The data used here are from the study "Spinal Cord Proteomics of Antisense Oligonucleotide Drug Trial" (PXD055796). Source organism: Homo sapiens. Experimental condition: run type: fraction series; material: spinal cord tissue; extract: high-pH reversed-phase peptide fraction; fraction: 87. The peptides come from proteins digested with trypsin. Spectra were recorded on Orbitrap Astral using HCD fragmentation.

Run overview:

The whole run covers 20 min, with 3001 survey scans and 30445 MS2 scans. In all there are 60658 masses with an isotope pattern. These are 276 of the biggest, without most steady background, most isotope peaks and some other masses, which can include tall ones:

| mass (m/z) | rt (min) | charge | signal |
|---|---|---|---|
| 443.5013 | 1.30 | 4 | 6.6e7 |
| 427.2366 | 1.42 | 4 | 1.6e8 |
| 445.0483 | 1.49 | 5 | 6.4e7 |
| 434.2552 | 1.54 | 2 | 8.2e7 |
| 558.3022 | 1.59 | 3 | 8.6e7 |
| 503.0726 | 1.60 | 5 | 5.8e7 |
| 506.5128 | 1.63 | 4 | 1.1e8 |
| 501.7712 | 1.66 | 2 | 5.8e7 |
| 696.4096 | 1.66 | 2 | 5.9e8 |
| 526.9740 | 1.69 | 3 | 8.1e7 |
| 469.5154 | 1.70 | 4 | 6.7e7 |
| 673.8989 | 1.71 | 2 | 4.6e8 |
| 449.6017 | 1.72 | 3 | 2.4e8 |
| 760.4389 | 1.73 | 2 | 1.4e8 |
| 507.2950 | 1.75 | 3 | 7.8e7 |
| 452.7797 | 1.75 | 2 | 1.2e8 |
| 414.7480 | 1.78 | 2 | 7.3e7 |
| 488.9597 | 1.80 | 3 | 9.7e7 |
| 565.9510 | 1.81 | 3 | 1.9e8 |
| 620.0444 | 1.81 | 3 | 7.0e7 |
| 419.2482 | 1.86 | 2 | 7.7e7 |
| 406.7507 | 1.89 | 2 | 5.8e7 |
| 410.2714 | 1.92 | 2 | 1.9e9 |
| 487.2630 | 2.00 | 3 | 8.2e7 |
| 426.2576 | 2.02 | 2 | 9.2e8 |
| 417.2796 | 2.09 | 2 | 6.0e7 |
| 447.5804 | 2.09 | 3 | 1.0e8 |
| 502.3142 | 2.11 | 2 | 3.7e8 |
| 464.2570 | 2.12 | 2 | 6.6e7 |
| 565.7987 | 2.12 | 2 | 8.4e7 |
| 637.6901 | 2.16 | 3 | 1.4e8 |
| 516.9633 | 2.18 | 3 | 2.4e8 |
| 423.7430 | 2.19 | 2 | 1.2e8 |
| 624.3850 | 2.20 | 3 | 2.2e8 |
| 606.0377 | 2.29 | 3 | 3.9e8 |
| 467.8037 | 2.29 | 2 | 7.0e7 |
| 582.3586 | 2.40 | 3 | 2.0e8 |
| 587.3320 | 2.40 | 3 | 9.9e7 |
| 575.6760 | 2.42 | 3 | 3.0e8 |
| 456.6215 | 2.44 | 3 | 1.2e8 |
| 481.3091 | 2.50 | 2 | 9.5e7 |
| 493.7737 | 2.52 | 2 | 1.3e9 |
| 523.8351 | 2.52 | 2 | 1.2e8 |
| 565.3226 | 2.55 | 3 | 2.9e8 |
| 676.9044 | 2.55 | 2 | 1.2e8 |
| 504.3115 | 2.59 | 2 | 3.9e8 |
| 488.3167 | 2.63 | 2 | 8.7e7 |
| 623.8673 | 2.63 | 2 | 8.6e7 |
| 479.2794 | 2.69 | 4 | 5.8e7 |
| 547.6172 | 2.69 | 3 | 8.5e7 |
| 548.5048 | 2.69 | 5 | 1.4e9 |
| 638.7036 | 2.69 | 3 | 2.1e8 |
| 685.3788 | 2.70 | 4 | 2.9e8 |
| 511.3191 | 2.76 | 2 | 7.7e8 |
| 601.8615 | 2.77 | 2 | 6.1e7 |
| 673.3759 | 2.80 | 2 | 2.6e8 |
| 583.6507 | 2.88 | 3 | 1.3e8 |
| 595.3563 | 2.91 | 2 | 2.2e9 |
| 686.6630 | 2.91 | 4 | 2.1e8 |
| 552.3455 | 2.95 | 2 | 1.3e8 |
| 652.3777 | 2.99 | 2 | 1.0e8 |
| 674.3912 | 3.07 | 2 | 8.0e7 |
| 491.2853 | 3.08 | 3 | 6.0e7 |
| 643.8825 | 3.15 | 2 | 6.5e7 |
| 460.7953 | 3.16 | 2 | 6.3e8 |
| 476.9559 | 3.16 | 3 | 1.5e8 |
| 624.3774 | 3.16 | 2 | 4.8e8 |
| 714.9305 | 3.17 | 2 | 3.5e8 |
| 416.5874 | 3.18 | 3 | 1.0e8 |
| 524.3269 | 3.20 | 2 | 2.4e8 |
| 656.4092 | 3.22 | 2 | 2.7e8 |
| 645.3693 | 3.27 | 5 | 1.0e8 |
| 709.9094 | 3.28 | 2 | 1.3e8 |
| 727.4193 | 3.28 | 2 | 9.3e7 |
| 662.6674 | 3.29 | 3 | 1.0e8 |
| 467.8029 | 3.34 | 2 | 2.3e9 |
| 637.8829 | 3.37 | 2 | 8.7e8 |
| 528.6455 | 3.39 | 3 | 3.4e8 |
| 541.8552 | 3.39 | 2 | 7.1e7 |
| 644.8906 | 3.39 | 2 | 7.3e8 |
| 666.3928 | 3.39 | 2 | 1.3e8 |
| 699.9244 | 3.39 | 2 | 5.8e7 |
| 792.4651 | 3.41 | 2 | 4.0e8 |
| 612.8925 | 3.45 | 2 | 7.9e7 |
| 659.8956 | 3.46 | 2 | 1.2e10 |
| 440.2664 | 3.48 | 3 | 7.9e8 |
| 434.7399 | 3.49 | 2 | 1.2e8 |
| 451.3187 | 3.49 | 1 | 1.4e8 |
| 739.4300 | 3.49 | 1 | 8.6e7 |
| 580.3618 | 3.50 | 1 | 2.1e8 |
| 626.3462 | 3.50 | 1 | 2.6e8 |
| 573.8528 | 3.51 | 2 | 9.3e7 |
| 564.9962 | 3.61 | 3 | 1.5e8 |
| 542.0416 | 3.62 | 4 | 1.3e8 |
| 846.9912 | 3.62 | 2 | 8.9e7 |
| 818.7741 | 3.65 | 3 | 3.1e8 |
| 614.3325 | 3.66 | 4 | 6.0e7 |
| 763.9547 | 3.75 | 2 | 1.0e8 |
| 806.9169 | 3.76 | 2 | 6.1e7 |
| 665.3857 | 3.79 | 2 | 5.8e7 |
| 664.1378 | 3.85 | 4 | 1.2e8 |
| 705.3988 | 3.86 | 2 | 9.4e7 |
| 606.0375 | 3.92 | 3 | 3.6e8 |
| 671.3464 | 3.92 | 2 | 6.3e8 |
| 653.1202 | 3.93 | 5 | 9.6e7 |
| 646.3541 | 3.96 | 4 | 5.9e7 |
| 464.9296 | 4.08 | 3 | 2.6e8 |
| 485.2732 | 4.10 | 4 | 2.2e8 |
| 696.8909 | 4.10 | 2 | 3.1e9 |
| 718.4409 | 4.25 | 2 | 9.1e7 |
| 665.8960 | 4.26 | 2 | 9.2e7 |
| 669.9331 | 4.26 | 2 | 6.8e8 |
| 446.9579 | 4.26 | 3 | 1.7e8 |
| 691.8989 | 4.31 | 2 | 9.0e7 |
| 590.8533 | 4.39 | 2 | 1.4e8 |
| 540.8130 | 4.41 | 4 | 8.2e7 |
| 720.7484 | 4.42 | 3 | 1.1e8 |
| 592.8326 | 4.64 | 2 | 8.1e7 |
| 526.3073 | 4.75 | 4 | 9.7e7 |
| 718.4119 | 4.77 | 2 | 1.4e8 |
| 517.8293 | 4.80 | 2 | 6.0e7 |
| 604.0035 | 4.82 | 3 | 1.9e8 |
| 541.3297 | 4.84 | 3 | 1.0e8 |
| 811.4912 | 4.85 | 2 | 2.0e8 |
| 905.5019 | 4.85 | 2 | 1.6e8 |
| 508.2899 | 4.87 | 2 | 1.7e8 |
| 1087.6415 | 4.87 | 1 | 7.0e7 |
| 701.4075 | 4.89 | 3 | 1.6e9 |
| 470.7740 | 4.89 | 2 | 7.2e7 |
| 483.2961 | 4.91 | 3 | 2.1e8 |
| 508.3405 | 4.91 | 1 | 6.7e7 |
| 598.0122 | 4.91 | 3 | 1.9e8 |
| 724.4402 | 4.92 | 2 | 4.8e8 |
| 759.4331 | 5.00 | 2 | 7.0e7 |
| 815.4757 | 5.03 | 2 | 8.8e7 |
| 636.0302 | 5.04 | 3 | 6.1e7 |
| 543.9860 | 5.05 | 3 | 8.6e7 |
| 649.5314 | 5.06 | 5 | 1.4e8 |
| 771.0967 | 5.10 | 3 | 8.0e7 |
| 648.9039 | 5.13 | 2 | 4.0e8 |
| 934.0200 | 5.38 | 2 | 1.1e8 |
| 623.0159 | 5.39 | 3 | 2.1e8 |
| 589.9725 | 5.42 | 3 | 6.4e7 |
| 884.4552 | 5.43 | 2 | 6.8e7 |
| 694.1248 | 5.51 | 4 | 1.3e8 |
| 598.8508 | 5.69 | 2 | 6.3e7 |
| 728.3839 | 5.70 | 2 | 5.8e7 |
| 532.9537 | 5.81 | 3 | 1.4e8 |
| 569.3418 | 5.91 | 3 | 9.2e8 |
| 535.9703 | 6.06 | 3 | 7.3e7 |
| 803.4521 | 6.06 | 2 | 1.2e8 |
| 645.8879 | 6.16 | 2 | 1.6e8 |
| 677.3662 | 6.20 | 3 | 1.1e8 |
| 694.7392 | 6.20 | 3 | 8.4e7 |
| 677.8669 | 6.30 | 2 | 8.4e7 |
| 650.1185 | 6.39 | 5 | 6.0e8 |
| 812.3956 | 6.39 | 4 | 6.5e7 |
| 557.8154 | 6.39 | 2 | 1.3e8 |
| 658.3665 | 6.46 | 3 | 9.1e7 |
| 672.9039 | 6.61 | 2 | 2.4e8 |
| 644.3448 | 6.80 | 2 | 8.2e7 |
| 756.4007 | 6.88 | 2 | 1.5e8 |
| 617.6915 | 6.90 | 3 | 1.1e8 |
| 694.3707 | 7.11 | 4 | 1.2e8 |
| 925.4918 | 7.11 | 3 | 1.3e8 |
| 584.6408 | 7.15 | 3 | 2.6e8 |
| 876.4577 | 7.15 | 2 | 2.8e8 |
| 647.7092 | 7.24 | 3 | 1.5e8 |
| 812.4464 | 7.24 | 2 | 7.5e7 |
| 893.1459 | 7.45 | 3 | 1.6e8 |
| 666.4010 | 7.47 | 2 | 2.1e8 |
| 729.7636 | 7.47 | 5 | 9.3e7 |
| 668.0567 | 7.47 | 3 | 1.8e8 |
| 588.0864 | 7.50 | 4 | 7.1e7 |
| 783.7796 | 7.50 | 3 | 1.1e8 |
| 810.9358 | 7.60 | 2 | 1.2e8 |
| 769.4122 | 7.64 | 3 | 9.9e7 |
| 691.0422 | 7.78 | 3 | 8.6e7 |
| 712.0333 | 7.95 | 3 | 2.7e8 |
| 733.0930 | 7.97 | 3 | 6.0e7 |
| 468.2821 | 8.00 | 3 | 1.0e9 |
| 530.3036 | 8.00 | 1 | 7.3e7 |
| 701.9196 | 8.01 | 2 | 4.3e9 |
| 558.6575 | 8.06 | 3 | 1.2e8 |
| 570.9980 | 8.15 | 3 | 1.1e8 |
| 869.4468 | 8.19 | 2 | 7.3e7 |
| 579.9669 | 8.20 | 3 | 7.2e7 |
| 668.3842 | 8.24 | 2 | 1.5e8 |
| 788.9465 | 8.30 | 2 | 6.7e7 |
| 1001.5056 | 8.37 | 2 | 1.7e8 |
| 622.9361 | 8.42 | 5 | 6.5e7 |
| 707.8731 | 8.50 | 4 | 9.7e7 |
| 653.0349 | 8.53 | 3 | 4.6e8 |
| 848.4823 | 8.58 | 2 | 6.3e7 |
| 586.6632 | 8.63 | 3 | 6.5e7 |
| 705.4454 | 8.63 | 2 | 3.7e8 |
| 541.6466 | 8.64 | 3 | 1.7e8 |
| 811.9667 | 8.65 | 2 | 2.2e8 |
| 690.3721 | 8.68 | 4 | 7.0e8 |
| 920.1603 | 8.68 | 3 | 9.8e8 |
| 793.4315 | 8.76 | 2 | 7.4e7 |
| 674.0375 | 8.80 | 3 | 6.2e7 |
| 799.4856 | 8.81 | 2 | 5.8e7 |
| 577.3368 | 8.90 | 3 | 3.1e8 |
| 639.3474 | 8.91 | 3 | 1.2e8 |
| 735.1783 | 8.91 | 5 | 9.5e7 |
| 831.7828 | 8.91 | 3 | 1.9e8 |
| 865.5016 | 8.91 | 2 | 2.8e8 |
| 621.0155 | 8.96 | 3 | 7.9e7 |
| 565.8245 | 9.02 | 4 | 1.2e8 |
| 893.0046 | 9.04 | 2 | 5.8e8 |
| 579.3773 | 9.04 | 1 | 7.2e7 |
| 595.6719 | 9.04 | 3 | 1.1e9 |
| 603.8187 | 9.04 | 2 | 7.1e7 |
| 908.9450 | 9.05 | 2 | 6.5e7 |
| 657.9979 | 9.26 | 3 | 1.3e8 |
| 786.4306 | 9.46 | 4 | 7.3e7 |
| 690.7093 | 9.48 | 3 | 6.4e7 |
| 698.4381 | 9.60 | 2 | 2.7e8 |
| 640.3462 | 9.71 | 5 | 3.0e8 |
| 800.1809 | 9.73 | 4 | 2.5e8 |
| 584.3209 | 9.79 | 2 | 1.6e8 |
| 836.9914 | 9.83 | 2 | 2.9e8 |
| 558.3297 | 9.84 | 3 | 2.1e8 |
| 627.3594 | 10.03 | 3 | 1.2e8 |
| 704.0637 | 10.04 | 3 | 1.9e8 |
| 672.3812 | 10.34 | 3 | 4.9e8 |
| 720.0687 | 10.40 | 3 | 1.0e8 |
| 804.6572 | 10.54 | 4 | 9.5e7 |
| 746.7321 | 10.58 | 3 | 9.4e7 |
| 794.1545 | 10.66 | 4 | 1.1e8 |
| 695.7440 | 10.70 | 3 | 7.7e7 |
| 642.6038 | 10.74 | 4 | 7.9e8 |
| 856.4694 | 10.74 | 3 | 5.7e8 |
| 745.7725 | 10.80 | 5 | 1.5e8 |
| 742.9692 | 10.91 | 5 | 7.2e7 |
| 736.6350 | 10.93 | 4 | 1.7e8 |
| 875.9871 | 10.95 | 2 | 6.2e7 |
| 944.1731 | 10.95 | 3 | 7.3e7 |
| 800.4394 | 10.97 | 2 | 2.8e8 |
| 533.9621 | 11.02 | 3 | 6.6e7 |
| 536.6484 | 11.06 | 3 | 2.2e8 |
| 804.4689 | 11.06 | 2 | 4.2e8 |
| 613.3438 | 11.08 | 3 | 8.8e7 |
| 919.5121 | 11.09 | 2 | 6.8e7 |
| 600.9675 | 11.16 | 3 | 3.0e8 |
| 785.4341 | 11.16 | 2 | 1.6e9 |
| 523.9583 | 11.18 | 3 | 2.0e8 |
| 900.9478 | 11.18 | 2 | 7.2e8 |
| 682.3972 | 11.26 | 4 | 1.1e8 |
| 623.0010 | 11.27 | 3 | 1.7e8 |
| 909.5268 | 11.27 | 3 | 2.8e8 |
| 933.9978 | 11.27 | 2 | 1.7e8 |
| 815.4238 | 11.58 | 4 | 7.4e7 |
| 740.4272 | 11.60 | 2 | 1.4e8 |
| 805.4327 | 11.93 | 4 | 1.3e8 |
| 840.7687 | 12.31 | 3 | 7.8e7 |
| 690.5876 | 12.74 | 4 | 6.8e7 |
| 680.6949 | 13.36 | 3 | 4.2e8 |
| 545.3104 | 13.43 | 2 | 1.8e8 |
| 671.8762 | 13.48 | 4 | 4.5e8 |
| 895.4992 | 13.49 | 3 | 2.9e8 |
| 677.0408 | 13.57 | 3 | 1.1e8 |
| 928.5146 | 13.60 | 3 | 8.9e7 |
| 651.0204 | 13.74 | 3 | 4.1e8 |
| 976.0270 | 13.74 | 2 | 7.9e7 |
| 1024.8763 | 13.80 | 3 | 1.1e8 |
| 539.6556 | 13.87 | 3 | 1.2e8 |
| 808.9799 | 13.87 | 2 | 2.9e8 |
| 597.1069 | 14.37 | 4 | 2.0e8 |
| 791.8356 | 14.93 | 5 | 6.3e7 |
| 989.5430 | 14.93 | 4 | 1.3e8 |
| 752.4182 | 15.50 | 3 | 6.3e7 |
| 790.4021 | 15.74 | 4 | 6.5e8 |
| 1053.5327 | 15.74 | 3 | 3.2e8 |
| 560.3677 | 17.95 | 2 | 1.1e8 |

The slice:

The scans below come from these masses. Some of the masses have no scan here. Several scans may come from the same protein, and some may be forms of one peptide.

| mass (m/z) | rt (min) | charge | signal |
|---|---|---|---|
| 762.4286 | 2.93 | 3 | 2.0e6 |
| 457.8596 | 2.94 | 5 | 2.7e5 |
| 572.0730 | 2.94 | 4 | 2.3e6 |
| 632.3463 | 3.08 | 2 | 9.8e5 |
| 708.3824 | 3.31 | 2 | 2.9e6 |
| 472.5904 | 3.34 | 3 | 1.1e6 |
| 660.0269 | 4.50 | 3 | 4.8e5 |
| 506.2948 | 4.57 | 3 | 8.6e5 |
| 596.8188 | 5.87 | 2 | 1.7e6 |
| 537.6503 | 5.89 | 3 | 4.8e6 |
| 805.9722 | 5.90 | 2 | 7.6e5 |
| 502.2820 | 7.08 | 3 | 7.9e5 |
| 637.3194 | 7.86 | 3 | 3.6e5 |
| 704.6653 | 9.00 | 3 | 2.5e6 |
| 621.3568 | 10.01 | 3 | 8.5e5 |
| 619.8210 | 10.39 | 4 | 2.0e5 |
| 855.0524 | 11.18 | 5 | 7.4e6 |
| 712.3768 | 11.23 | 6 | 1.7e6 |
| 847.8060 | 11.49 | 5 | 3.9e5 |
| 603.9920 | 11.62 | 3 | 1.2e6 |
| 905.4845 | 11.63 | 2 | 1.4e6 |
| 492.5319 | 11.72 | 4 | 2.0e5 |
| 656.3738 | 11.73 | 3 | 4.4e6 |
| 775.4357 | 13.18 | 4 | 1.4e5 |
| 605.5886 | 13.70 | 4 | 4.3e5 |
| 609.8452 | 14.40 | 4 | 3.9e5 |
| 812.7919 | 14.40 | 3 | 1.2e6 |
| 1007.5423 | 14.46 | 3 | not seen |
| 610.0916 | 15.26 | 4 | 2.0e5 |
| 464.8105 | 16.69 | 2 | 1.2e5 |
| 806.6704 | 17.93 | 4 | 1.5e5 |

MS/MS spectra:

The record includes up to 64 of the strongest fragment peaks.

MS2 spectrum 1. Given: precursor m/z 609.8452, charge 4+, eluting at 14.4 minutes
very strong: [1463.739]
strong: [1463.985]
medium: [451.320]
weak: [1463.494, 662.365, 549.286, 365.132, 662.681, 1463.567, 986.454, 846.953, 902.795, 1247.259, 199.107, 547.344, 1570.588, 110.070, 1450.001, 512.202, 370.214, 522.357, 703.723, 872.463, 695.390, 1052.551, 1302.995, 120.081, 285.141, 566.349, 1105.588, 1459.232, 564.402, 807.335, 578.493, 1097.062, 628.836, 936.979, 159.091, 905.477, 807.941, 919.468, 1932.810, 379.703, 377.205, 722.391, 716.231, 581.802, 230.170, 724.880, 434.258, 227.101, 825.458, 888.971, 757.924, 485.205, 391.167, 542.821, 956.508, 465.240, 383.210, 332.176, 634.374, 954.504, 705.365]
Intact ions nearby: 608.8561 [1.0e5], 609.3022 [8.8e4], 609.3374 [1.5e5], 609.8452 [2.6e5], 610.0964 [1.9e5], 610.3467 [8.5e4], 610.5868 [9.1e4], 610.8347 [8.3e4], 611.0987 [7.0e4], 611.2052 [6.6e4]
Annotated peaks: y1 +K(tmtpro) (451.320), y2 +I (564.402), y12 2+ (888.971), b1 +(tmtpro)-E (434.258), b2 +L (547.344), b11 2+ (807.941), b12 2+ +E (872.463), b13 2+ +E (936.979), H immonium (110.070), F immonium (120.081)
Candidate: (tmtpro)-ELINNELSHFLEEIK(tmtpro) (prob. 90%)
Protein: Protein S100-B (S100B, P04271)

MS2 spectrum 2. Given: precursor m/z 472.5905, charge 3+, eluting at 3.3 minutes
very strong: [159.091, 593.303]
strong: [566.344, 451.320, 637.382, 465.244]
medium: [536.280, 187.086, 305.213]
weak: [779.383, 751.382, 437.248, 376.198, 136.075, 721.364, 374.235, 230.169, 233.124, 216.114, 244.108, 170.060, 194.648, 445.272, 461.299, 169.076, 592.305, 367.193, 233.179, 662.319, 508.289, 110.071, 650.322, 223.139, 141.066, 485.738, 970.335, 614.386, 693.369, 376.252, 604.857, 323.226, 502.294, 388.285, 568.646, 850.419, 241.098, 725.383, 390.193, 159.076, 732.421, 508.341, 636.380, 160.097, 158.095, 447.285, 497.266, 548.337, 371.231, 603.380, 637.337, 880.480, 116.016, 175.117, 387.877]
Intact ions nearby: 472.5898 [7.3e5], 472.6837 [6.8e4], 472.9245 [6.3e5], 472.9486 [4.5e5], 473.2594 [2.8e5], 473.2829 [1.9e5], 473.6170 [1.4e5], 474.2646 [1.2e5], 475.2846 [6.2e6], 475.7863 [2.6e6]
Annotated peaks: y1 +K(tmtpro) (451.320), y2 +D (566.344), y3 +A (637.382), y5 +GW (880.480), b1 +(tmtpro)-C(cam) (465.244), b2 +A (536.280), b3 +G (593.303), b4 +W (779.383), b5 +A (850.419), y2-H2O (548.337), a1 (437.248), a2 (508.289), a4 (751.382), internal GW-CO (216.114), internal GW (244.108), W immonium (159.091), tag ion (305.213), W immonium iso1 (160.097)
Candidate: (tmtpro)-C(cam)AGWADK(tmtpro) (prob. 99%)
Protein: Aldehyde dehydrogenase 1A1 (ALDH1A1, P00352)

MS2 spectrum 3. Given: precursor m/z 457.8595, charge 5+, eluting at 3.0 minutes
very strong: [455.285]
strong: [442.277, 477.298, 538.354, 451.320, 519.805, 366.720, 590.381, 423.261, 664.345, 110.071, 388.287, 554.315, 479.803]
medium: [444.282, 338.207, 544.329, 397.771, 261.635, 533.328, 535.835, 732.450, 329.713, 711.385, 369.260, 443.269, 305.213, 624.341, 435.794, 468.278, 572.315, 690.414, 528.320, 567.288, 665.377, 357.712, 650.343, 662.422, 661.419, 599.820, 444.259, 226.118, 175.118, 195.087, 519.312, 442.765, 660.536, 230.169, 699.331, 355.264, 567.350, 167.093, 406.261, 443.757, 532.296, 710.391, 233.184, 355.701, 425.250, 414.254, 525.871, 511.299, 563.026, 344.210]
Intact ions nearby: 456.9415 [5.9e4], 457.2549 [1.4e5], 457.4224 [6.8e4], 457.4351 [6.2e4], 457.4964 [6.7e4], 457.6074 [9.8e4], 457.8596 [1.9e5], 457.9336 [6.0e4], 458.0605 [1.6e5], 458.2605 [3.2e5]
Annotated peaks: y1 +K(tmtpro) (451.320), y2 +S (538.354), y3 2+ +H (338.207), y4 2+ +G (366.720), y5 2+ +L (423.261), y6 2+ +L (479.803), y7 2+ +E (544.329), y8 2+ +C(cam) (624.341), b1 2+ +(tmtpro)-K(tmtpro) (369.260), b2 2+ +G (397.771), b3 2+ +D (455.285), b4 2+ +E (519.805), b5 2+ +C(cam) (599.820), b6 2+ +E (664.345), y4-H2O 2+ (357.712), y5-H2O 2+ (414.254), b4-NH3 2+ (511.299), internal GH-CO (167.093), internal GH (195.087), H immonium (110.071), tag ion (305.213)
Candidate: (tmtpro)-K(tmtpro)GDEC(cam)ELLGHSK(tmtpro) (prob. 99%)
Protein: Elongation factor Tu, mitochondrial (TUFM, P49411)

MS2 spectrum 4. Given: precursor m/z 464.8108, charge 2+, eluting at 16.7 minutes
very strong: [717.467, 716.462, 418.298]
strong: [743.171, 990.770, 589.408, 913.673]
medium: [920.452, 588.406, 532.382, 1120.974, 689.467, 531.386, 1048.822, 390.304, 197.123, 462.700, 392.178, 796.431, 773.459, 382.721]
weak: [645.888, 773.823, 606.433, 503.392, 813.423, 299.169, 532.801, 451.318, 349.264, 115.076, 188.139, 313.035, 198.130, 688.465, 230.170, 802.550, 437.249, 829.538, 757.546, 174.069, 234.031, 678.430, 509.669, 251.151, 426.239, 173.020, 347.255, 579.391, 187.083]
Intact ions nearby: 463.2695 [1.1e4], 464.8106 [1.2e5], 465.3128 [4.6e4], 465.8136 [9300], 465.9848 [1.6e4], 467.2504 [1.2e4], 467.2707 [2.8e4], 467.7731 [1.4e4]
Annotated peaks: -
Candidate: unassigned

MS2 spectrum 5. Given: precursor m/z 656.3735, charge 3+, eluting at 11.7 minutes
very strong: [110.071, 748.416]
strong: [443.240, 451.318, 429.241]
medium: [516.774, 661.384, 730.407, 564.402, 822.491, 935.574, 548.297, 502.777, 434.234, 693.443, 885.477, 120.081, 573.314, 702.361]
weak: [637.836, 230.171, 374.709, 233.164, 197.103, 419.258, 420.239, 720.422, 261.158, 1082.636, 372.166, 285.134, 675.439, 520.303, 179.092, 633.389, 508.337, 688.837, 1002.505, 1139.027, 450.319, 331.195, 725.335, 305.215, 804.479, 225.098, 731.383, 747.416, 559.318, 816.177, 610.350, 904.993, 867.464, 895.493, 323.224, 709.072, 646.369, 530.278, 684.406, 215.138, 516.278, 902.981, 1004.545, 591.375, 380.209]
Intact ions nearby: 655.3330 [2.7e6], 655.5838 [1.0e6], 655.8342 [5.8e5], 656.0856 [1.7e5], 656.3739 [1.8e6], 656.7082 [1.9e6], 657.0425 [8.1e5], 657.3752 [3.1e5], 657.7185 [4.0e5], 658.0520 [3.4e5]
Against scan 1, the neutral mass is about 469.25 Da lighter. Recurring here: that scan's y1 and y2. Moved by the same mass, divided by the ion's charge: that scan's b11 2+ to 573.314 (b7 2+ here), b12 2+ to 637.836 (b8 2+ here), b13 2+ to 702.361 (b9 2+ here).
Annotated peaks: y1 +K(tmtpro) (451.318), y2 +I (564.402), y3 +E (693.443), y4 +E (822.491), y5 +L (935.574), y6 +F (1082.636), y7 2+ +H (610.350), b1 +(tmtpro)-N (419.258), b2 +E (548.297), b3 +L (661.384), b4 +S (748.416), b5 +H (885.477), b5 2+ (443.240), b6 2+ +F (516.774), b7 2+ +L (573.314), b8 2+ +E (637.836), b9 2+ +E (702.361), y3-H2O (675.439), y4-H2O (804.479), b4-H2O (730.407), b4-NH3 (731.383), b5-H2O (867.464), b5-H2O 2+ (434.234), a2 (520.303), a3 (633.389), a4 (720.422), internal SH-CO (197.103), internal SH (225.098), internal FL-CO (233.164), internal FL (261.158), internal HF (285.134), internal SHF (372.166), H immonium (110.071), F immonium (120.081), tag ion (305.215)
Candidate: (tmtpro)-NELSHFLEEIK(tmtpro) (prob. 99%)
Protein: Protein S100-B (S100B, P04271)

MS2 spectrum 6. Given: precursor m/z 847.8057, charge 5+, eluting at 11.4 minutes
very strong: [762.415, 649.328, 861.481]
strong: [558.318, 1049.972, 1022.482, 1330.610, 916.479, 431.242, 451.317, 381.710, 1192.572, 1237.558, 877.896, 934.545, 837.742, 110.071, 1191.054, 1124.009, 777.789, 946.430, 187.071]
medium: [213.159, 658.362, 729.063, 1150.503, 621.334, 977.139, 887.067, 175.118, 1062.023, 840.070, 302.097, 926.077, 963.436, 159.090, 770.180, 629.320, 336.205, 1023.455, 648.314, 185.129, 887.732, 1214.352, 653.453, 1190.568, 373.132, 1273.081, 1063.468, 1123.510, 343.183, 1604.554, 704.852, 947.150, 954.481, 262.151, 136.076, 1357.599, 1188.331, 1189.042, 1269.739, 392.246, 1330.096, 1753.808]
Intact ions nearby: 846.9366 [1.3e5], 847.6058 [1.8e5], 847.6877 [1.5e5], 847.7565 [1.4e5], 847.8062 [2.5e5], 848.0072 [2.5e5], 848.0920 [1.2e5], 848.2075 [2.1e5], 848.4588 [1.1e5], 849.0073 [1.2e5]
Annotated peaks: y1 +R (175.118), y2 +S (262.151), y10 (1150.503), y15 (1753.808), y18 2+ +AHH (1049.972), y19 2+ +F (1123.510), y21 2+ +VE (1237.558), y22 2+ +A (1273.081), y23 2+ +N (1330.096), y23 3+ (887.067), y28 3+ (1063.468), b1 +(tmtpro)-S (392.246), b3 +PC(cam) (649.328), b4 +I (762.415), b5 +V (861.481), a3 (621.334), internal DAD (302.097), internal ADAD (373.132), H immonium (110.071), Y immonium (136.076), y19 2+ iso1 (1124.009)
Candidate: (tmtpro)-SPC(cam)IVLADADLDNAVEFAHHGVFYHQGQC(cam)C(cam)IAASR with an M+2 precursor (prob. 90%)
Protein: Aldehyde dehydrogenase 1A1 (ALDH1A1, P00352)

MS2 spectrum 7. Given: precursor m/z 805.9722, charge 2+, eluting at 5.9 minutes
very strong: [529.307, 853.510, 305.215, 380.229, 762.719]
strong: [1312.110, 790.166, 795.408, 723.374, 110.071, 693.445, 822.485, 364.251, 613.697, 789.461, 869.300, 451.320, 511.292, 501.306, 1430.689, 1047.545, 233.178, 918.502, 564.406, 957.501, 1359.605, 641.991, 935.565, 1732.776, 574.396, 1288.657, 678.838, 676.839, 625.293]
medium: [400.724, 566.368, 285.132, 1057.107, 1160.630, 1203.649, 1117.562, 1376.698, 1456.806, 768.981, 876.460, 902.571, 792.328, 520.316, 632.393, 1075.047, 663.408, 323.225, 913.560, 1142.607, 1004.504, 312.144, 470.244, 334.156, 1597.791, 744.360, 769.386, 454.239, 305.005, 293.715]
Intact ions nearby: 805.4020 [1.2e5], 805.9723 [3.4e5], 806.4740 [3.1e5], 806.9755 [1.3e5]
Compared with scan 5, the neutral mass is about 356.17 Da lighter. The peaks in common include that scan's y1, y2, y3, y4 and y5. Shifted by that mass: scan 5's b5 to 529.307 (b2 here).
Annotated peaks: y1 +K(tmtpro) (451.320), y2 +I (564.406), y3 +E (693.445), y4 +E (822.485), y5 +L (935.565), b2 +(tmtpro)-SH (529.307), b4 +FL (789.461), b5 +E (918.502), b6 +E (1047.545), b7 +I (1160.630), b2-H2O (511.292), b7-H2O (1142.607), a1 (364.251), a2 (501.306), H immonium (110.071), tag ion (305.215)
Candidate: (tmtpro)-SHFLEEIK(tmtpro) (prob. 99%)
Protein: Protein S100-B (S100B, P04271)

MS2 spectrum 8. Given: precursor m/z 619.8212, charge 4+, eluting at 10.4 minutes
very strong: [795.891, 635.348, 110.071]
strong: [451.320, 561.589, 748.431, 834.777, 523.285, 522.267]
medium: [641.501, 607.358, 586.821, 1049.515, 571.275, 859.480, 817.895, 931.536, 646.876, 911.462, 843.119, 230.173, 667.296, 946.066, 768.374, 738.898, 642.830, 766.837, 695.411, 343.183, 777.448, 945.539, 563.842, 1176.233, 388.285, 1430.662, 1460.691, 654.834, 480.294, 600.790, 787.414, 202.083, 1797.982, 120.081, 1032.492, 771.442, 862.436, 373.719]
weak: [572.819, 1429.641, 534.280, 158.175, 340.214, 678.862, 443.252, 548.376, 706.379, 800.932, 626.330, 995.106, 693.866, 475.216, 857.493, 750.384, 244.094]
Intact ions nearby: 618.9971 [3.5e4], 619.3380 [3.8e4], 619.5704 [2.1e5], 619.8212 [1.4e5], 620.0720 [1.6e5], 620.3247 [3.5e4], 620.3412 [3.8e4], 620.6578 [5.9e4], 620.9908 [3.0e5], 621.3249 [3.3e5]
Annotated peaks: -
Candidate: no reliable match

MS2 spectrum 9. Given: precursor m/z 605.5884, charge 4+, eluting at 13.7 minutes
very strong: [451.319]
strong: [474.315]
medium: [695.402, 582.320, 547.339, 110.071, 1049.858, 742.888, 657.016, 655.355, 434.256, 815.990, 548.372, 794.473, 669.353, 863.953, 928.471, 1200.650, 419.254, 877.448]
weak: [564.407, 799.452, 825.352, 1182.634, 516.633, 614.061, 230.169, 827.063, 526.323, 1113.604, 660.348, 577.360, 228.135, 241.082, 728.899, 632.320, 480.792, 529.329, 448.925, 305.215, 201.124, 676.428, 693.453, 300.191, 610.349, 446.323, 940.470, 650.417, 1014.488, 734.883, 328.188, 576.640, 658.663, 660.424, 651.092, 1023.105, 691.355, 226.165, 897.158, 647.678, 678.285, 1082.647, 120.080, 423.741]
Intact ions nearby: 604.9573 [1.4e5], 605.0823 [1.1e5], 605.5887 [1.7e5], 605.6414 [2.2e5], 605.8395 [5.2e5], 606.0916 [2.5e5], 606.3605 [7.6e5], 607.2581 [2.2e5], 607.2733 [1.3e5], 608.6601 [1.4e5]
Annotated peaks: y1 +K(tmtpro) (451.319), y1 2+ (226.165), y2 +I (564.407), y3 +E (693.453), y6 +FLE (1082.647), y7 2+ +H (610.349), b1 +(tmtpro)-E (434.256), b2 +L (547.339), b3 +I (660.424), b7 (1113.604), b8 +S (1200.650), b9 2+ +H (669.353), b10 2+ +F (742.888), b12 2+ +LE (863.953), b13 2+ +E (928.471), y3-NH3 (676.428), b2-H2O (529.329), b8-H2O (1182.634), b9-H2O 2+ (660.348), internal LS (201.124), H immonium (110.071), F immonium (120.080), tag ion (305.215)
Candidate: (tmtpro)-ELIN(-nh3)NELSHFLEEIK(tmtpro) (prob. 35%); or (tmtpro)-ELINN(-nh3)ELSHFLEEIK(tmtpro) (prob. 35%)
Protein: Protein S100-B (S100B, P04271), if the peptide is right

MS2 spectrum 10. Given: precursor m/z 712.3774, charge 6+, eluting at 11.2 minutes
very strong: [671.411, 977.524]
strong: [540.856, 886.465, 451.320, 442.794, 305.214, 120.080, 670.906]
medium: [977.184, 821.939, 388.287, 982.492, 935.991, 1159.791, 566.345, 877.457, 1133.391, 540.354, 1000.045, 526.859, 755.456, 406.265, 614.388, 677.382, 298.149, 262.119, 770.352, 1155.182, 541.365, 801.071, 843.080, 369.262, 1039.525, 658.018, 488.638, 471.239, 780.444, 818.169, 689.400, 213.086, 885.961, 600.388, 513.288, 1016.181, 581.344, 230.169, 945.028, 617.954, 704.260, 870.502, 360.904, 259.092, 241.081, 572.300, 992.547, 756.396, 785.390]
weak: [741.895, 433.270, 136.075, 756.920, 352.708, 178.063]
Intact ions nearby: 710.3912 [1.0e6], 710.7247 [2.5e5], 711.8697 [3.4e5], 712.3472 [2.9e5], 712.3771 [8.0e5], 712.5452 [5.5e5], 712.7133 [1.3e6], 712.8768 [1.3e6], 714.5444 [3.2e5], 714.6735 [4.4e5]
Annotated peaks: y1 +K(tmtpro) (451.320), y2 +D (566.345), y4 +DV (780.444), y9 2+ (821.939), y10 2+ +E (886.465), y11 2+ +V (935.991), y15 3+ (801.071), b1 2+ +(tmtpro)-K(tmtpro) (369.262), b2 2+ +F (442.794), b4 2+ +PV (540.856), b5 2+ +F (614.388), b6 2+ +N (671.411), b8 2+ +PA (755.456), b10 2+ +TE (870.502), y10-H2O 2+ (877.457), internal EE-H2O (241.081), internal EE (259.092), internal FN (262.119), internal DK(tmtpro)E (677.382), F immonium (120.080), tag ion (305.214)
Candidate: (tmtpro)-K(tmtpro)FPVFNPATEEELC(cam)QVEEGDK(tmtpro)EDVDK(tmtpro) (prob. 99%)
Protein: Aldehyde dehydrogenase 1A1 (ALDH1A1, P00352)

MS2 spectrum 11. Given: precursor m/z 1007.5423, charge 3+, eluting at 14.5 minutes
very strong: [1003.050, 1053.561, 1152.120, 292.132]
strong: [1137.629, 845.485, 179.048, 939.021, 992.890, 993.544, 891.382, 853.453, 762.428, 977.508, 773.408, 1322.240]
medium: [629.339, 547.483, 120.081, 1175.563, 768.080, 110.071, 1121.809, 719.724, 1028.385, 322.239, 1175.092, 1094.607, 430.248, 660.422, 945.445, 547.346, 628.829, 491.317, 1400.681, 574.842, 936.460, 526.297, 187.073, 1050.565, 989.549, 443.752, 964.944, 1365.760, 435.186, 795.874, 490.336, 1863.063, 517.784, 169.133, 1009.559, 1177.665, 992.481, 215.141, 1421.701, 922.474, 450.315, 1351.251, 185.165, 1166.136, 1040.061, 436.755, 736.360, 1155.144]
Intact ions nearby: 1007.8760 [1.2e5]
Annotated peaks: y1 +C(cam) (179.048), y2 +L (292.132), b2 +(tmtpro)-EL (547.346), b3 +L (660.422), b7 (1094.607), b9 2+ +YK(tmtpro) (845.485), b12 2+ +GEE (1003.050), b13 2+ +T (1053.561), internal TEFG (435.186), F immonium (120.081)
Candidate: (tmtpro)-ELLTEFGYK(tmtpro)GEETPVIVGSALC(cam) (prob. 80%)
Protein: Elongation factor Tu, mitochondrial (TUFM, P49411), if the peptide is right

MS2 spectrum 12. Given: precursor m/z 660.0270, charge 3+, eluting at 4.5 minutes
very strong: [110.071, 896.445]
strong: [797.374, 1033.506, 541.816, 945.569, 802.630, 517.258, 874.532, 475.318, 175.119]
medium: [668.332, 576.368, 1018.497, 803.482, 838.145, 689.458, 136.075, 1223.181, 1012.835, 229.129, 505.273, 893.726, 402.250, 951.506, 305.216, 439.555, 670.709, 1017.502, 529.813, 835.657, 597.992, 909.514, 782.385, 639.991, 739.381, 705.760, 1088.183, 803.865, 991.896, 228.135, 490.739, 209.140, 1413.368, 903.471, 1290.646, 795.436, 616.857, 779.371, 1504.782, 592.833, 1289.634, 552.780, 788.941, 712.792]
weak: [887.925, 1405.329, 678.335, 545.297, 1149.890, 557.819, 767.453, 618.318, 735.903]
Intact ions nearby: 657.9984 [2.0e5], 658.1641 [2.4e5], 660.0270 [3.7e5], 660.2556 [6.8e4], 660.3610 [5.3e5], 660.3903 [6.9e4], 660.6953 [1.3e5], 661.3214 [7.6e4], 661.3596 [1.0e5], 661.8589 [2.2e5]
Annotated peaks: y1 +R (175.119), y5 (505.273), y6 +Y (668.332), y7 +E (797.374), y8 +V (896.445), y9 +H (1033.506), y9 2+ (517.258), y10 2+ +A (552.780), y12 +NA (1289.634), b2 +(tmtpro)-GI (475.318), b3 +T (576.368), b4 +I (689.458), b5 +N (803.482), b6 +A (874.532), b7 +A (945.569), b8 2+ +H (541.816), y2-NH3 (229.129), y7-H2O (779.371), internal IN (228.135), H immonium (110.071), Y immonium (136.075), tag ion (305.216), y12 iso1 (1290.646)
Candidate: (tmtpro)-GITINAAHVEYSTAAR (prob. 99%)
Protein: Elongation factor Tu, mitochondrial (TUFM, P49411)

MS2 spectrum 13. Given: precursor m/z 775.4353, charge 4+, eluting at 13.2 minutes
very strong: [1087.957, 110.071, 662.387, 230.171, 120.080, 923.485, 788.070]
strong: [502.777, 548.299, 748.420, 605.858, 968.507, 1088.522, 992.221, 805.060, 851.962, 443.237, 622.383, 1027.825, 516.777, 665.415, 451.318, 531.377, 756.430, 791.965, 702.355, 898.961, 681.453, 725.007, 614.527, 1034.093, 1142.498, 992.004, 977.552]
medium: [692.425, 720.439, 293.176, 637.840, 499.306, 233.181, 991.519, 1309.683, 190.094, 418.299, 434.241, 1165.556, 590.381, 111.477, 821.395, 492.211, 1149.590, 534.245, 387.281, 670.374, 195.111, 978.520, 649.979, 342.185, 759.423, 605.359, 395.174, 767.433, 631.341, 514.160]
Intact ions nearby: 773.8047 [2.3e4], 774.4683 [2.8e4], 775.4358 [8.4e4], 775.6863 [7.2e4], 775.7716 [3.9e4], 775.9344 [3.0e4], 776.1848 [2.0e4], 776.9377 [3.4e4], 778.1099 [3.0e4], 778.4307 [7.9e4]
Relative to scan 5, this peptide measures about 1131.61 Da heavier. Recurring here: that scan's b2, b4, b5 2+, b6 2+, b8 2+, b9 2+ and y1.
Annotated peaks: y1 +K(tmtpro) (451.318), y3 +VD (665.415), y8 2+ (791.965), y11 2+ +EEI (977.552), y12 2+ +L (1034.093), b2 +(tmtpro)-NE (548.299), b4 +LS (748.420), b5 2+ +H (443.237), b6 2+ +F (516.777), b8 2+ +LE (637.840), b9 2+ +E (702.355), y6-NH3 2+ (502.777), b5-H2O 2+ (434.241), H immonium (110.071), F immonium (120.080)
Candidate: (tmtpro)-NELSHFLEEIK(tmtpro)EQEVVDK(tmtpro) (prob. 99%)
Protein: Protein S100-B (S100B, P04271)

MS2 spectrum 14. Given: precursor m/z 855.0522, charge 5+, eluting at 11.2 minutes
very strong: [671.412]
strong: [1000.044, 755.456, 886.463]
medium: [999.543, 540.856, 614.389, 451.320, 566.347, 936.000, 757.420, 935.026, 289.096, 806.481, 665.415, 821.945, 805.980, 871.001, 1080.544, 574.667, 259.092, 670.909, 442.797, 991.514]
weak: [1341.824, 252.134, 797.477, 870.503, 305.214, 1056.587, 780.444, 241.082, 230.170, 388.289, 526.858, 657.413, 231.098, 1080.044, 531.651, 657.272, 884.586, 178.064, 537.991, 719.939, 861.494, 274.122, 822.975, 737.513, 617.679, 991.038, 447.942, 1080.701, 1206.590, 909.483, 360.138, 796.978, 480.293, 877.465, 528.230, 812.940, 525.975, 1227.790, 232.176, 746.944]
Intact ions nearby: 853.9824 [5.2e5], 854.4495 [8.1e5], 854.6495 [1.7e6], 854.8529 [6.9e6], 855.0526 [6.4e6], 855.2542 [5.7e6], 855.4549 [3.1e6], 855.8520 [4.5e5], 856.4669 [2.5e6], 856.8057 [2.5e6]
Annotated peaks: y1 +K(tmtpro) (451.320), y2 +D (566.347), y3 +V (665.415), y4 +D (780.444), y5 +E (909.483), y8 2+ +GDK(tmtpro) (757.420), y9 2+ +E (821.945), y10 2+ +E (886.463), y11 2+ +V (936.000), y13 2+ +C(cam)Q (1080.044), b1 +(tmtpro)-K(tmtpro) (737.513), b2 +F (884.586), b2 2+ (442.797), b4 +PV (1080.701), b4 2+ (540.856), b5 2+ +F (614.389), b6 +N (1341.824), b6 2+ (671.412), b7 2+ +P (719.939), b8 2+ +A (755.456), b9 2+ +T (805.980), b10 2+ +E (870.503), b11 2+ +E (935.026), b12 2+ +E (999.543), y9-H2O 2+ (812.940), y10-H2O 2+ (877.465), y12-NH3 2+ (991.514), b8-NH3 2+ (746.944), b9-H2O 2+ (796.978), b9-NH3 2+ (797.477), b10-H2O 2+ (861.494), b12-NH3 2+ (991.038), internal TE (231.098), internal EE-H2O (241.082), internal EE (259.092), internal LC(cam) (274.122), internal C(cam)Q (289.096), internal TEE (360.138), internal PATEE (528.230), internal PATEEE (657.272), tag ion (305.214), b9 2+ iso1 (806.481), b10 2+ iso1 (871.001), b12 2+ iso1 (1000.044), y13 2+ iso1 (1080.544)
Candidate: (tmtpro)-K(tmtpro)FPVFNPATEEELC(cam)QVEEGDK(tmtpro)EDVDK(tmtpro) with an M+2 precursor (prob. 98%)
Protein: Aldehyde dehydrogenase 1A1 (ALDH1A1, P00352)

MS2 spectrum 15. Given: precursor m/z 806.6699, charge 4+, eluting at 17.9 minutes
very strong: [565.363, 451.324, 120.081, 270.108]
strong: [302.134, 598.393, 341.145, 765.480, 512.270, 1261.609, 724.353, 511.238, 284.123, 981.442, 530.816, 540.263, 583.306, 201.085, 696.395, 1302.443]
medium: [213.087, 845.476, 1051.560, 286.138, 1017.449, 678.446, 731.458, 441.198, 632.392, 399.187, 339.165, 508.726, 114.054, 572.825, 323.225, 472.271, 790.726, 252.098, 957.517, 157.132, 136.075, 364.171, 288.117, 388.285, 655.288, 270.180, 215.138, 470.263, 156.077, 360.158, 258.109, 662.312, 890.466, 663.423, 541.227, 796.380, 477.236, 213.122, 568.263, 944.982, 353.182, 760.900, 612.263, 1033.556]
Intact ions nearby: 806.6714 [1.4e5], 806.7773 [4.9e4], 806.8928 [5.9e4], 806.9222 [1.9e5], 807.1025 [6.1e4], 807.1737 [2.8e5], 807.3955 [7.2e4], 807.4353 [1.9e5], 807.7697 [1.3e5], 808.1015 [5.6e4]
Annotated peaks: y1 +K(tmtpro) (451.324), y2 +N (565.363), y3 +L (678.446), y4 +S (765.480), b1 +(ac)-A (114.054), b2 +S (201.085), b3 +S (288.117), b3-H2O (270.108), b4-H2O (341.145), internal AEG (258.109), internal VVA (270.180), F immonium (120.081)
Candidate: (ac)-ASSAEGDEGTVVALAGVLQSGFQELSLNK(tmtpro) (prob. 90%)
Protein: Lysophospholipid acyltransferase 5 (LPCAT3, Q6P1A2)

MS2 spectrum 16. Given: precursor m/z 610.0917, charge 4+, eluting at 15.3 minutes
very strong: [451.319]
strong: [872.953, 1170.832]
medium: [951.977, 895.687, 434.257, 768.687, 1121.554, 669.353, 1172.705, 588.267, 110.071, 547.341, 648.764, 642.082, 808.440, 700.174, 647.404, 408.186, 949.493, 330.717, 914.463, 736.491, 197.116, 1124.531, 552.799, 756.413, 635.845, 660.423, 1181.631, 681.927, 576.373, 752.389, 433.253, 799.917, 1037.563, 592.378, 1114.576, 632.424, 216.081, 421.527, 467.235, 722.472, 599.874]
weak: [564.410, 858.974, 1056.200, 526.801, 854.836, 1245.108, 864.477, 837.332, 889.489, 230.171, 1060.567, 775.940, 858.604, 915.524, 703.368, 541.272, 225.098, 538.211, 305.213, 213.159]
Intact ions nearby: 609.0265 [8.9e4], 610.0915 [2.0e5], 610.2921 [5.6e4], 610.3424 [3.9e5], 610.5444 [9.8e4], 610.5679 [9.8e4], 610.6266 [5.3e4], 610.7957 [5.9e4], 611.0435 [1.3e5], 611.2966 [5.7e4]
Compared with scan 1, this peptide measures about 0.99 Da heavier. Shared peaks include scan 1's b1, b2, y1 and y2. Shifted by that mass, divided by the ion's charge: that scan's b11 2+ to 808.440, b12 2+ to 872.953.
Annotated peaks: y1 +K(tmtpro) (451.319), y2 +I (564.410), b1 +(tmtpro)-E (434.257), b2 +L (547.341), b3 +I (660.423), b5 +NN(deam) (889.489), b11 2+ (808.440), b12 2+ +E (872.953), b7-NH3 (1114.576), b9-H2O 2+ (669.353), b11-NH3 2+ (799.917), a3 (632.424), H immonium (110.071), tag ion (305.213)
Candidate: (tmtpro)-ELINN(deam)ELSHFLEEIK(tmtpro) (prob. 65%); or (tmtpro)-ELIN(deam)NELSHFLEEIK(tmtpro) (prob. 35%)
Protein: Protein S100-B (S100B, P04271)

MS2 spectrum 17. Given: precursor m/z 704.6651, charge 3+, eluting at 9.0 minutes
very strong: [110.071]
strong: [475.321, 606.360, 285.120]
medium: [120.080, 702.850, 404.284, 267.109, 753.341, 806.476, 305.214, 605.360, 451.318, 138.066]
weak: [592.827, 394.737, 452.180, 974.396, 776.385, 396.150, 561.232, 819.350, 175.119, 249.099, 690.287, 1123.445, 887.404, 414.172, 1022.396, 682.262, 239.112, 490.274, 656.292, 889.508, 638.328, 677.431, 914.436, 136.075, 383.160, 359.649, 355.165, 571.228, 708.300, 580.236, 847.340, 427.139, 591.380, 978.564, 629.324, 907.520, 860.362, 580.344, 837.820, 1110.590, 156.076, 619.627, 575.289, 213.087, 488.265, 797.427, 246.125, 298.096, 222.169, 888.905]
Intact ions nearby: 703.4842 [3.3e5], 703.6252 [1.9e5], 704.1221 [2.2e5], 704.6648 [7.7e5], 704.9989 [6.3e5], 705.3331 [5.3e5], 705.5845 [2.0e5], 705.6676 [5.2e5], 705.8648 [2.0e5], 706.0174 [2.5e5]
Annotated peaks: y2 +HE (285.120), y4 +FE (561.232), y5 +F (708.300), y7 +HE (974.396), y13 2+ (819.350), b1 +(tmtpro)-V (404.284), b2 +A (475.321), b3 +M (606.360), b5 +VT (806.476), b6 +T (907.520), b7 +A (978.564), b9 2+ +C(cam)H (638.328), b10 2+ +E (702.850), b11 2+ +F (776.385), b13 2+ +FE (914.436), y2-H2O (267.109), y3-H2O (396.150), y5-H2O (690.287), b6-H2O (889.508), b9-H2O 2+ (629.324), internal C(cam)H (298.096), internal C(cam)HE (427.139), H immonium (110.071), F immonium (120.080), tag ion (305.214)
Candidate: (tmtpro)-VAMVTTAC(cam)HEFFEHE (prob. 99%)
Protein: Protein S100-B (S100B, P04271)

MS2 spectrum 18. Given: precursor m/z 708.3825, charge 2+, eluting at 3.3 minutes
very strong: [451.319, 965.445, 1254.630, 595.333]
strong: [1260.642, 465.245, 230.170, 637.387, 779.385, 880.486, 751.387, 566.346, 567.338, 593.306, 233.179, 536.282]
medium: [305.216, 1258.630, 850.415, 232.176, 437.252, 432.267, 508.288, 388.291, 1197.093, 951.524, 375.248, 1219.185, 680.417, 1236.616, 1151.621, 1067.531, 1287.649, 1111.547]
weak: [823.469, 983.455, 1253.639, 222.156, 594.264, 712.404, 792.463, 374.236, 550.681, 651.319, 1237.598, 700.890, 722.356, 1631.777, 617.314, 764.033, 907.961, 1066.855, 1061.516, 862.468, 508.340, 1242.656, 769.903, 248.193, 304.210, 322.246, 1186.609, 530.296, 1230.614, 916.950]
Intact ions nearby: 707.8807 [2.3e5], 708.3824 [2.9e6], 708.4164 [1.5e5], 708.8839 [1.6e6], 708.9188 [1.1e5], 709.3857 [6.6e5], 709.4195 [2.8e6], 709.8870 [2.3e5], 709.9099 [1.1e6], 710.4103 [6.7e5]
The same neutral mass as scan 2, at another charge and at about the same time. The peaks in common include that scan's b2, b3, b4, b5, y1, y2, y3 and y5.
Annotated peaks: y1 +K(tmtpro) (451.319), y2 +D (566.346), y3 +A (637.387), y4 +W (823.469), y5 +G (880.486), y6 +A (951.524), b1 +(tmtpro)-C(cam) (465.245), b2 +A (536.282), b3 +G (593.306), b4 +W (779.385), b5 +A (850.415), b6 +D (965.445), y5-H2O (862.468), a1 (437.252), a2 (508.288), a4 (751.387), tag ion (305.216)
Candidate: (tmtpro)-C(cam)AGWADK(tmtpro) (prob. 99%)
Protein: Aldehyde dehydrogenase 1A1 (ALDH1A1, P00352)

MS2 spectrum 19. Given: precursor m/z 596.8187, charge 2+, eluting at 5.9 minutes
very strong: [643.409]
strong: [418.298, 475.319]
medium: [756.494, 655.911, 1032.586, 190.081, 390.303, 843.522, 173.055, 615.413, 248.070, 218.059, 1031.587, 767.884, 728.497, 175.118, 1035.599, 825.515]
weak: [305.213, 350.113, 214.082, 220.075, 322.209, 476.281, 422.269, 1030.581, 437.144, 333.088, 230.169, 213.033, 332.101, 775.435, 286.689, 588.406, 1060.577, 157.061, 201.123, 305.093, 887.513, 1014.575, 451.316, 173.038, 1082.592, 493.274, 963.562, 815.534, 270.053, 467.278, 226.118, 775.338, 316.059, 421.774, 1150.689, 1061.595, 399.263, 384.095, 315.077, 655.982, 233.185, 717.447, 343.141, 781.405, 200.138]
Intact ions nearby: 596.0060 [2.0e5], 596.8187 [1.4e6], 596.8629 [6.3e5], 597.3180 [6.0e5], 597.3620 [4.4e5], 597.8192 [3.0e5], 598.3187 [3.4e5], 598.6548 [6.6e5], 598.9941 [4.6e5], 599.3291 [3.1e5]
Annotated peaks: y2 +GN (190.081), y3 +C(cam) (350.113), y4 +S (437.144), y8 (775.338), b1 +(tmtpro)-I (418.298), b2 +G (475.319), b4 +PA (643.409), b5 +L (756.494), b6 +S (843.522), b8 +C(cam)G (1060.577), y2-NH3 (173.055), y3-H2O (332.101), y3-NH3 (333.088), b6-H2O (825.515), a1 (390.303), a4 (615.413), a5 (728.497), a6 (815.534), a8 (1032.586), internal LS (201.123), internal C(cam)G (218.059), internal SC(cam)-CO (220.075), internal GPA (226.118), internal SC(cam) (248.070), internal SC(cam)G (305.093), tag ion (305.213)
Candidate: (tmtpro)-IGPALSC(cam)GN (prob. 99%)
Protein: Aldehyde dehydrogenase 1A1 (ALDH1A1, P00352)

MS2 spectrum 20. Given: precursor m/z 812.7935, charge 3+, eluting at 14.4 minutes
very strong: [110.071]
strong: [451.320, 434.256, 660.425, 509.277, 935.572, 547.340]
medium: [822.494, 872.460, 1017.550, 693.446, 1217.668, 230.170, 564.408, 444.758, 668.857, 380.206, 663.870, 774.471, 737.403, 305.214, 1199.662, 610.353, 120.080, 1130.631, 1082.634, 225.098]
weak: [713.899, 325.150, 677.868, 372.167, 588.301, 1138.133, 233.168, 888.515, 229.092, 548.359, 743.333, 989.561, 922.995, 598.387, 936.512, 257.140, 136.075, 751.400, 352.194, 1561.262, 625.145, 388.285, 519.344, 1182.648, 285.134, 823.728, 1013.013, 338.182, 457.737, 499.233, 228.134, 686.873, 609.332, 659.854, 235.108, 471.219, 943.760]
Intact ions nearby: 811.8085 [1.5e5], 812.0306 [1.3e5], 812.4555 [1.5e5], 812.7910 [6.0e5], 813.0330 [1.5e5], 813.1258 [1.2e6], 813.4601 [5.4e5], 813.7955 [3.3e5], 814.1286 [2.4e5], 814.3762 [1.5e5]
Same neutral mass as scan 1, at another charge and at about the same time. The peaks in common include scan 1's b1, b2, b12 2+, y1 and y2.
Annotated peaks: y1 +K(tmtpro) (451.320), y2 +I (564.408), y3 +E (693.446), y4 +E (822.494), y5 +L (935.572), y6 +F (1082.634), y7 2+ +H (610.353), b1 +(tmtpro)-E (434.256), b2 +L (547.340), b3 +I (660.425), b4 +N (774.471), b5 +N (888.515), b6 +E (1017.550), b7 +L (1130.631), b8 +S (1217.668), b9 2+ +H (677.868), b10 2+ +F (751.400), b12 2+ +LE (872.460), y13-H2O 2+ (936.512), b8-H2O (1199.662), b9-H2O 2+ (668.857), a2 (519.344), a6 (989.561), internal SH (225.098), internal IN (228.134), internal NN (229.092), internal HF-CO (257.140), internal HF (285.134), internal LSH (338.182), internal SHF (372.167), internal INNE (471.219), H immonium (110.071), F immonium (120.080), tag ion (305.214)
Candidate: (tmtpro)-ELINNELSHFLEEIK(tmtpro) (prob. 99%)
Protein: Protein S100-B (S100B, P04271)

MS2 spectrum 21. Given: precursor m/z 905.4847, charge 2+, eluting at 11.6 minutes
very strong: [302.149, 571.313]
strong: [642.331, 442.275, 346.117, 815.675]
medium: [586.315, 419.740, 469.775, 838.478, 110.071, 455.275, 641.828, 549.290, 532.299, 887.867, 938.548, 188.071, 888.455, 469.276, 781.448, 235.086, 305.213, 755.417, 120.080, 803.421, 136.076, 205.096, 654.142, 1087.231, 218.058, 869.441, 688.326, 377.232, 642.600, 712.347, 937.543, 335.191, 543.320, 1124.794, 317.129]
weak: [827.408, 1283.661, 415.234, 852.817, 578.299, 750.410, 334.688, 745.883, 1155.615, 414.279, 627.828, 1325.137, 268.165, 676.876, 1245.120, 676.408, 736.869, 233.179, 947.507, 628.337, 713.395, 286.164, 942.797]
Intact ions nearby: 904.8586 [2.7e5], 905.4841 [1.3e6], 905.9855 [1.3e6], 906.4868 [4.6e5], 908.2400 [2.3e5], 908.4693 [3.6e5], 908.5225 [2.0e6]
Annotated peaks: y1 +W (205.096), y2 +P (302.149), y3 +I (415.234), y6 +GQI (713.395), b1 +(tmtpro)-H (442.275), b2 +E (571.313), b4 +PI (781.448), b5 +G (838.478), b6 +V (937.543), b6 2+ (469.276), b7 2+ +C(cam) (549.290), b9 2+ +GQ (641.828), a1 (414.279), a2 (543.320), internal PIG (268.165), internal GVC(cam) (317.129), internal C(cam)GQ (346.117), H immonium (110.071), tag ion (305.213)
Candidate: (tmtpro)-HEPIGVC(cam)GQIIPW (prob. 99%)
Protein: Aldehyde dehydrogenase 1A1 (ALDH1A1, P00352) (or a close relative)

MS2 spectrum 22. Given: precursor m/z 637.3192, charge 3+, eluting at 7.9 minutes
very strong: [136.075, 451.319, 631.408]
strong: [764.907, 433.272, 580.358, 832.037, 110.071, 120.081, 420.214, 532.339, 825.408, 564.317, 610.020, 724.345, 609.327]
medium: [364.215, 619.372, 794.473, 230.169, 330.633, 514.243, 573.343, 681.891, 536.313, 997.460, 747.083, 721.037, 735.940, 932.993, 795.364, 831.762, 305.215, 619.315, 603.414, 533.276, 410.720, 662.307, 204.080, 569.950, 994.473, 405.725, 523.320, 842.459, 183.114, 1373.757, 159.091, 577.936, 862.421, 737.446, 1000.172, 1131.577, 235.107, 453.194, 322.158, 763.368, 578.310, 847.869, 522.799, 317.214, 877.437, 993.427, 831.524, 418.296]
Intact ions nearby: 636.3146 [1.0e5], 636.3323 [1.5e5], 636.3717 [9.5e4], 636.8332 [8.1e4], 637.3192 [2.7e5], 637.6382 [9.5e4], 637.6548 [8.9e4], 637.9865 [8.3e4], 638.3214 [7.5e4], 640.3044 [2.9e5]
Annotated peaks: y1 +K(tmtpro) (451.319), y2 +E (580.358), y3 2+ +F (364.215), y4 +D (842.459), b1 +(tmtpro)-Q (433.272), b2 +M (564.317), b3 +C(cam) (724.345), b5 +IC(cam) (997.460), a2 (536.313), F immonium (120.081), tag ion (305.215)
Candidate: (tmtpro)-QMC(cam)IC(cam)ADFEK(tmtpro) (prob. 99%)
Protein: Aspartate--tRNA ligase, cytoplasmic (DARS1, P14868)

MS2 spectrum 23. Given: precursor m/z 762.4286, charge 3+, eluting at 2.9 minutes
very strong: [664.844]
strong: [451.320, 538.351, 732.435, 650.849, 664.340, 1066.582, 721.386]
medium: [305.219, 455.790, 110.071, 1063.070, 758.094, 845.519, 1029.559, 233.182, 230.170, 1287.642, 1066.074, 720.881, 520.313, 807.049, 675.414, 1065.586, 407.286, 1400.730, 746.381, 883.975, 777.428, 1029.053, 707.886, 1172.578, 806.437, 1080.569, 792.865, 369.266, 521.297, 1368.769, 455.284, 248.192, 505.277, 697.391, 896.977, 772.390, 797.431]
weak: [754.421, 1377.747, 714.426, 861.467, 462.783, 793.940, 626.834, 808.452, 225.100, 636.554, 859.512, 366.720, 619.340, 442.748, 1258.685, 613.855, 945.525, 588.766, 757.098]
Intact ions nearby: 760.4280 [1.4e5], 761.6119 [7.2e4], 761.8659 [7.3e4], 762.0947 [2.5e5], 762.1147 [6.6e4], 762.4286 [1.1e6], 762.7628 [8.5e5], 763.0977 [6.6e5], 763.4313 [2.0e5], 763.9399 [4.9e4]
Same neutral mass as scan 3, at another charge and at about the same time. Shared peaks include scan 3's b1 2+, b3 2+, b6 2+, y1, y2 and y4 2+.
Annotated peaks: y1 +K(tmtpro) (451.320), y2 +S (538.351), y3 +H (675.414), y4 +G (732.435), y4 2+ (366.720), y5 +L (845.519), y10 2+ (746.381), b1 2+ +(tmtpro)-K(tmtpro) (369.266), b3 2+ +GD (455.284), b6 2+ +EC(cam)E (664.340), b7 2+ +L (720.881), b8 2+ +L (777.428), y4-H2O (714.426), b9-NH3 2+ (797.431), H immonium (110.071), b7 2+ iso1 (721.386)
Candidate: (tmtpro)-K(tmtpro)GDEC(cam)ELLGHSK(tmtpro) (prob. 99%)
Protein: Elongation factor Tu, mitochondrial (TUFM, P49411)

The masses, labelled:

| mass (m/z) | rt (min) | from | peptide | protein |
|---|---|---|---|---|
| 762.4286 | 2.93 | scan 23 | (tmtpro)-K(tmtpro)GDEC(cam)ELLGHSK(tmtpro) | TUFM |
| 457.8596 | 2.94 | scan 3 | (tmtpro)-K(tmtpro)GDEC(cam)ELLGHSK(tmtpro) | TUFM |
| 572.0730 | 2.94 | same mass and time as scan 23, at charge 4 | (tmtpro)-K(tmtpro)GDEC(cam)ELLGHSK(tmtpro) | TUFM |
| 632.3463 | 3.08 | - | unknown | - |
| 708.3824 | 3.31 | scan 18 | (tmtpro)-C(cam)AGWADK(tmtpro) | ALDH1A1 |
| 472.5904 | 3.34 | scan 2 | (tmtpro)-C(cam)AGWADK(tmtpro) | ALDH1A1 |
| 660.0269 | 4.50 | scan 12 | (tmtpro)-GITINAAHVEYSTAAR | TUFM |
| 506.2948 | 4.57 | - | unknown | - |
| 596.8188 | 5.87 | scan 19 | (tmtpro)-IGPALSC(cam)GN | ALDH1A1 |
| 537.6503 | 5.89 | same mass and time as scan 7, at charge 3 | (tmtpro)-SHFLEEIK(tmtpro) | S100B |
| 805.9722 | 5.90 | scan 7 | (tmtpro)-SHFLEEIK(tmtpro) | S100B |
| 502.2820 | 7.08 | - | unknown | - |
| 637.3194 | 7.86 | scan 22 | (tmtpro)-QMC(cam)IC(cam)ADFEK(tmtpro) | DARS1 |
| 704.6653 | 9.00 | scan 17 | (tmtpro)-VAMVTTAC(cam)HEFFEHE | S100B |
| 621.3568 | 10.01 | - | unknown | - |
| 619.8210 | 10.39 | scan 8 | unknown | - |
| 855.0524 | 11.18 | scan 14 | (tmtpro)-K(tmtpro)FPVFNPATEEELC(cam)QVEEGDK(tmtpro)EDVDK(tmtpro) with an M+2 precursor | ALDH1A1 |
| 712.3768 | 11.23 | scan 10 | (tmtpro)-K(tmtpro)FPVFNPATEEELC(cam)QVEEGDK(tmtpro)EDVDK(tmtpro) | ALDH1A1 |
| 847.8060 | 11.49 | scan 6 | (tmtpro)-SPC(cam)IVLADADLDNAVEFAHHGVFYHQGQC(cam)C(cam)IAASR with an M+2 precursor | ALDH1A1 |
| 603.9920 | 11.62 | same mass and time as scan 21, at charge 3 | (tmtpro)-HEPIGVC(cam)GQIIPW | ALDH1A1 (or a close relative) |
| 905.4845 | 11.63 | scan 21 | (tmtpro)-HEPIGVC(cam)GQIIPW | ALDH1A1 (or a close relative) |
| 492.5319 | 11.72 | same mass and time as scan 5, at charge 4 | (tmtpro)-NELSHFLEEIK(tmtpro) | S100B |
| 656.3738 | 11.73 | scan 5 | (tmtpro)-NELSHFLEEIK(tmtpro) | S100B |
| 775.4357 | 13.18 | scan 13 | (tmtpro)-NELSHFLEEIK(tmtpro)EQEVVDK(tmtpro) | S100B |
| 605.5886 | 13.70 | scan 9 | (tmtpro)-ELIN(-nh3)NELSHFLEEIK(tmtpro) (only a guess) | S100B, if the peptide is right |
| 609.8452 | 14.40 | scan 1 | (tmtpro)-ELINNELSHFLEEIK(tmtpro) | S100B |
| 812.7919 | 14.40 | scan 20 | (tmtpro)-ELINNELSHFLEEIK(tmtpro) | S100B |
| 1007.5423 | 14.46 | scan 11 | (tmtpro)-ELLTEFGYK(tmtpro)GEETPVIVGSALC(cam) (uncertain) | TUFM, if the peptide is right |
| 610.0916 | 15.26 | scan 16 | (tmtpro)-ELINN(deam)ELSHFLEEIK(tmtpro) (site uncertain) | S100B |
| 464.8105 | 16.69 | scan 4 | unknown | - |
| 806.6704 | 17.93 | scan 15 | (ac)-ASSAEGDEGTVVALAGVLQSGFQELSLNK(tmtpro) | LPCAT3 |

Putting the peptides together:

- Scans 1, 5, 7, 13, 16, 17 and 20: 5 peptides of Protein S100-B (S100B, P04271). These scans cover residues 35-56 and 78-92 of its 92 residues. Scan 9 may belong here too.
- Scans 2, 6, 10, 14, 18, 19 and 21: 5 peptides of Aldehyde dehydrogenase 1A1 (ALDH1A1, P00352). These scans cover residues 37-62, 133-139, 157-169, 180-188 and 274-308 of its 501 residues. 1 of the peptides could also come from a close relative.
- Scans 3, 12 and 23: 2 peptides of Elongation factor Tu, mitochondrial (TUFM, P49411). These scans cover residues 108-123 and 289-300 of its 455 residues. Scan 11 may belong here too.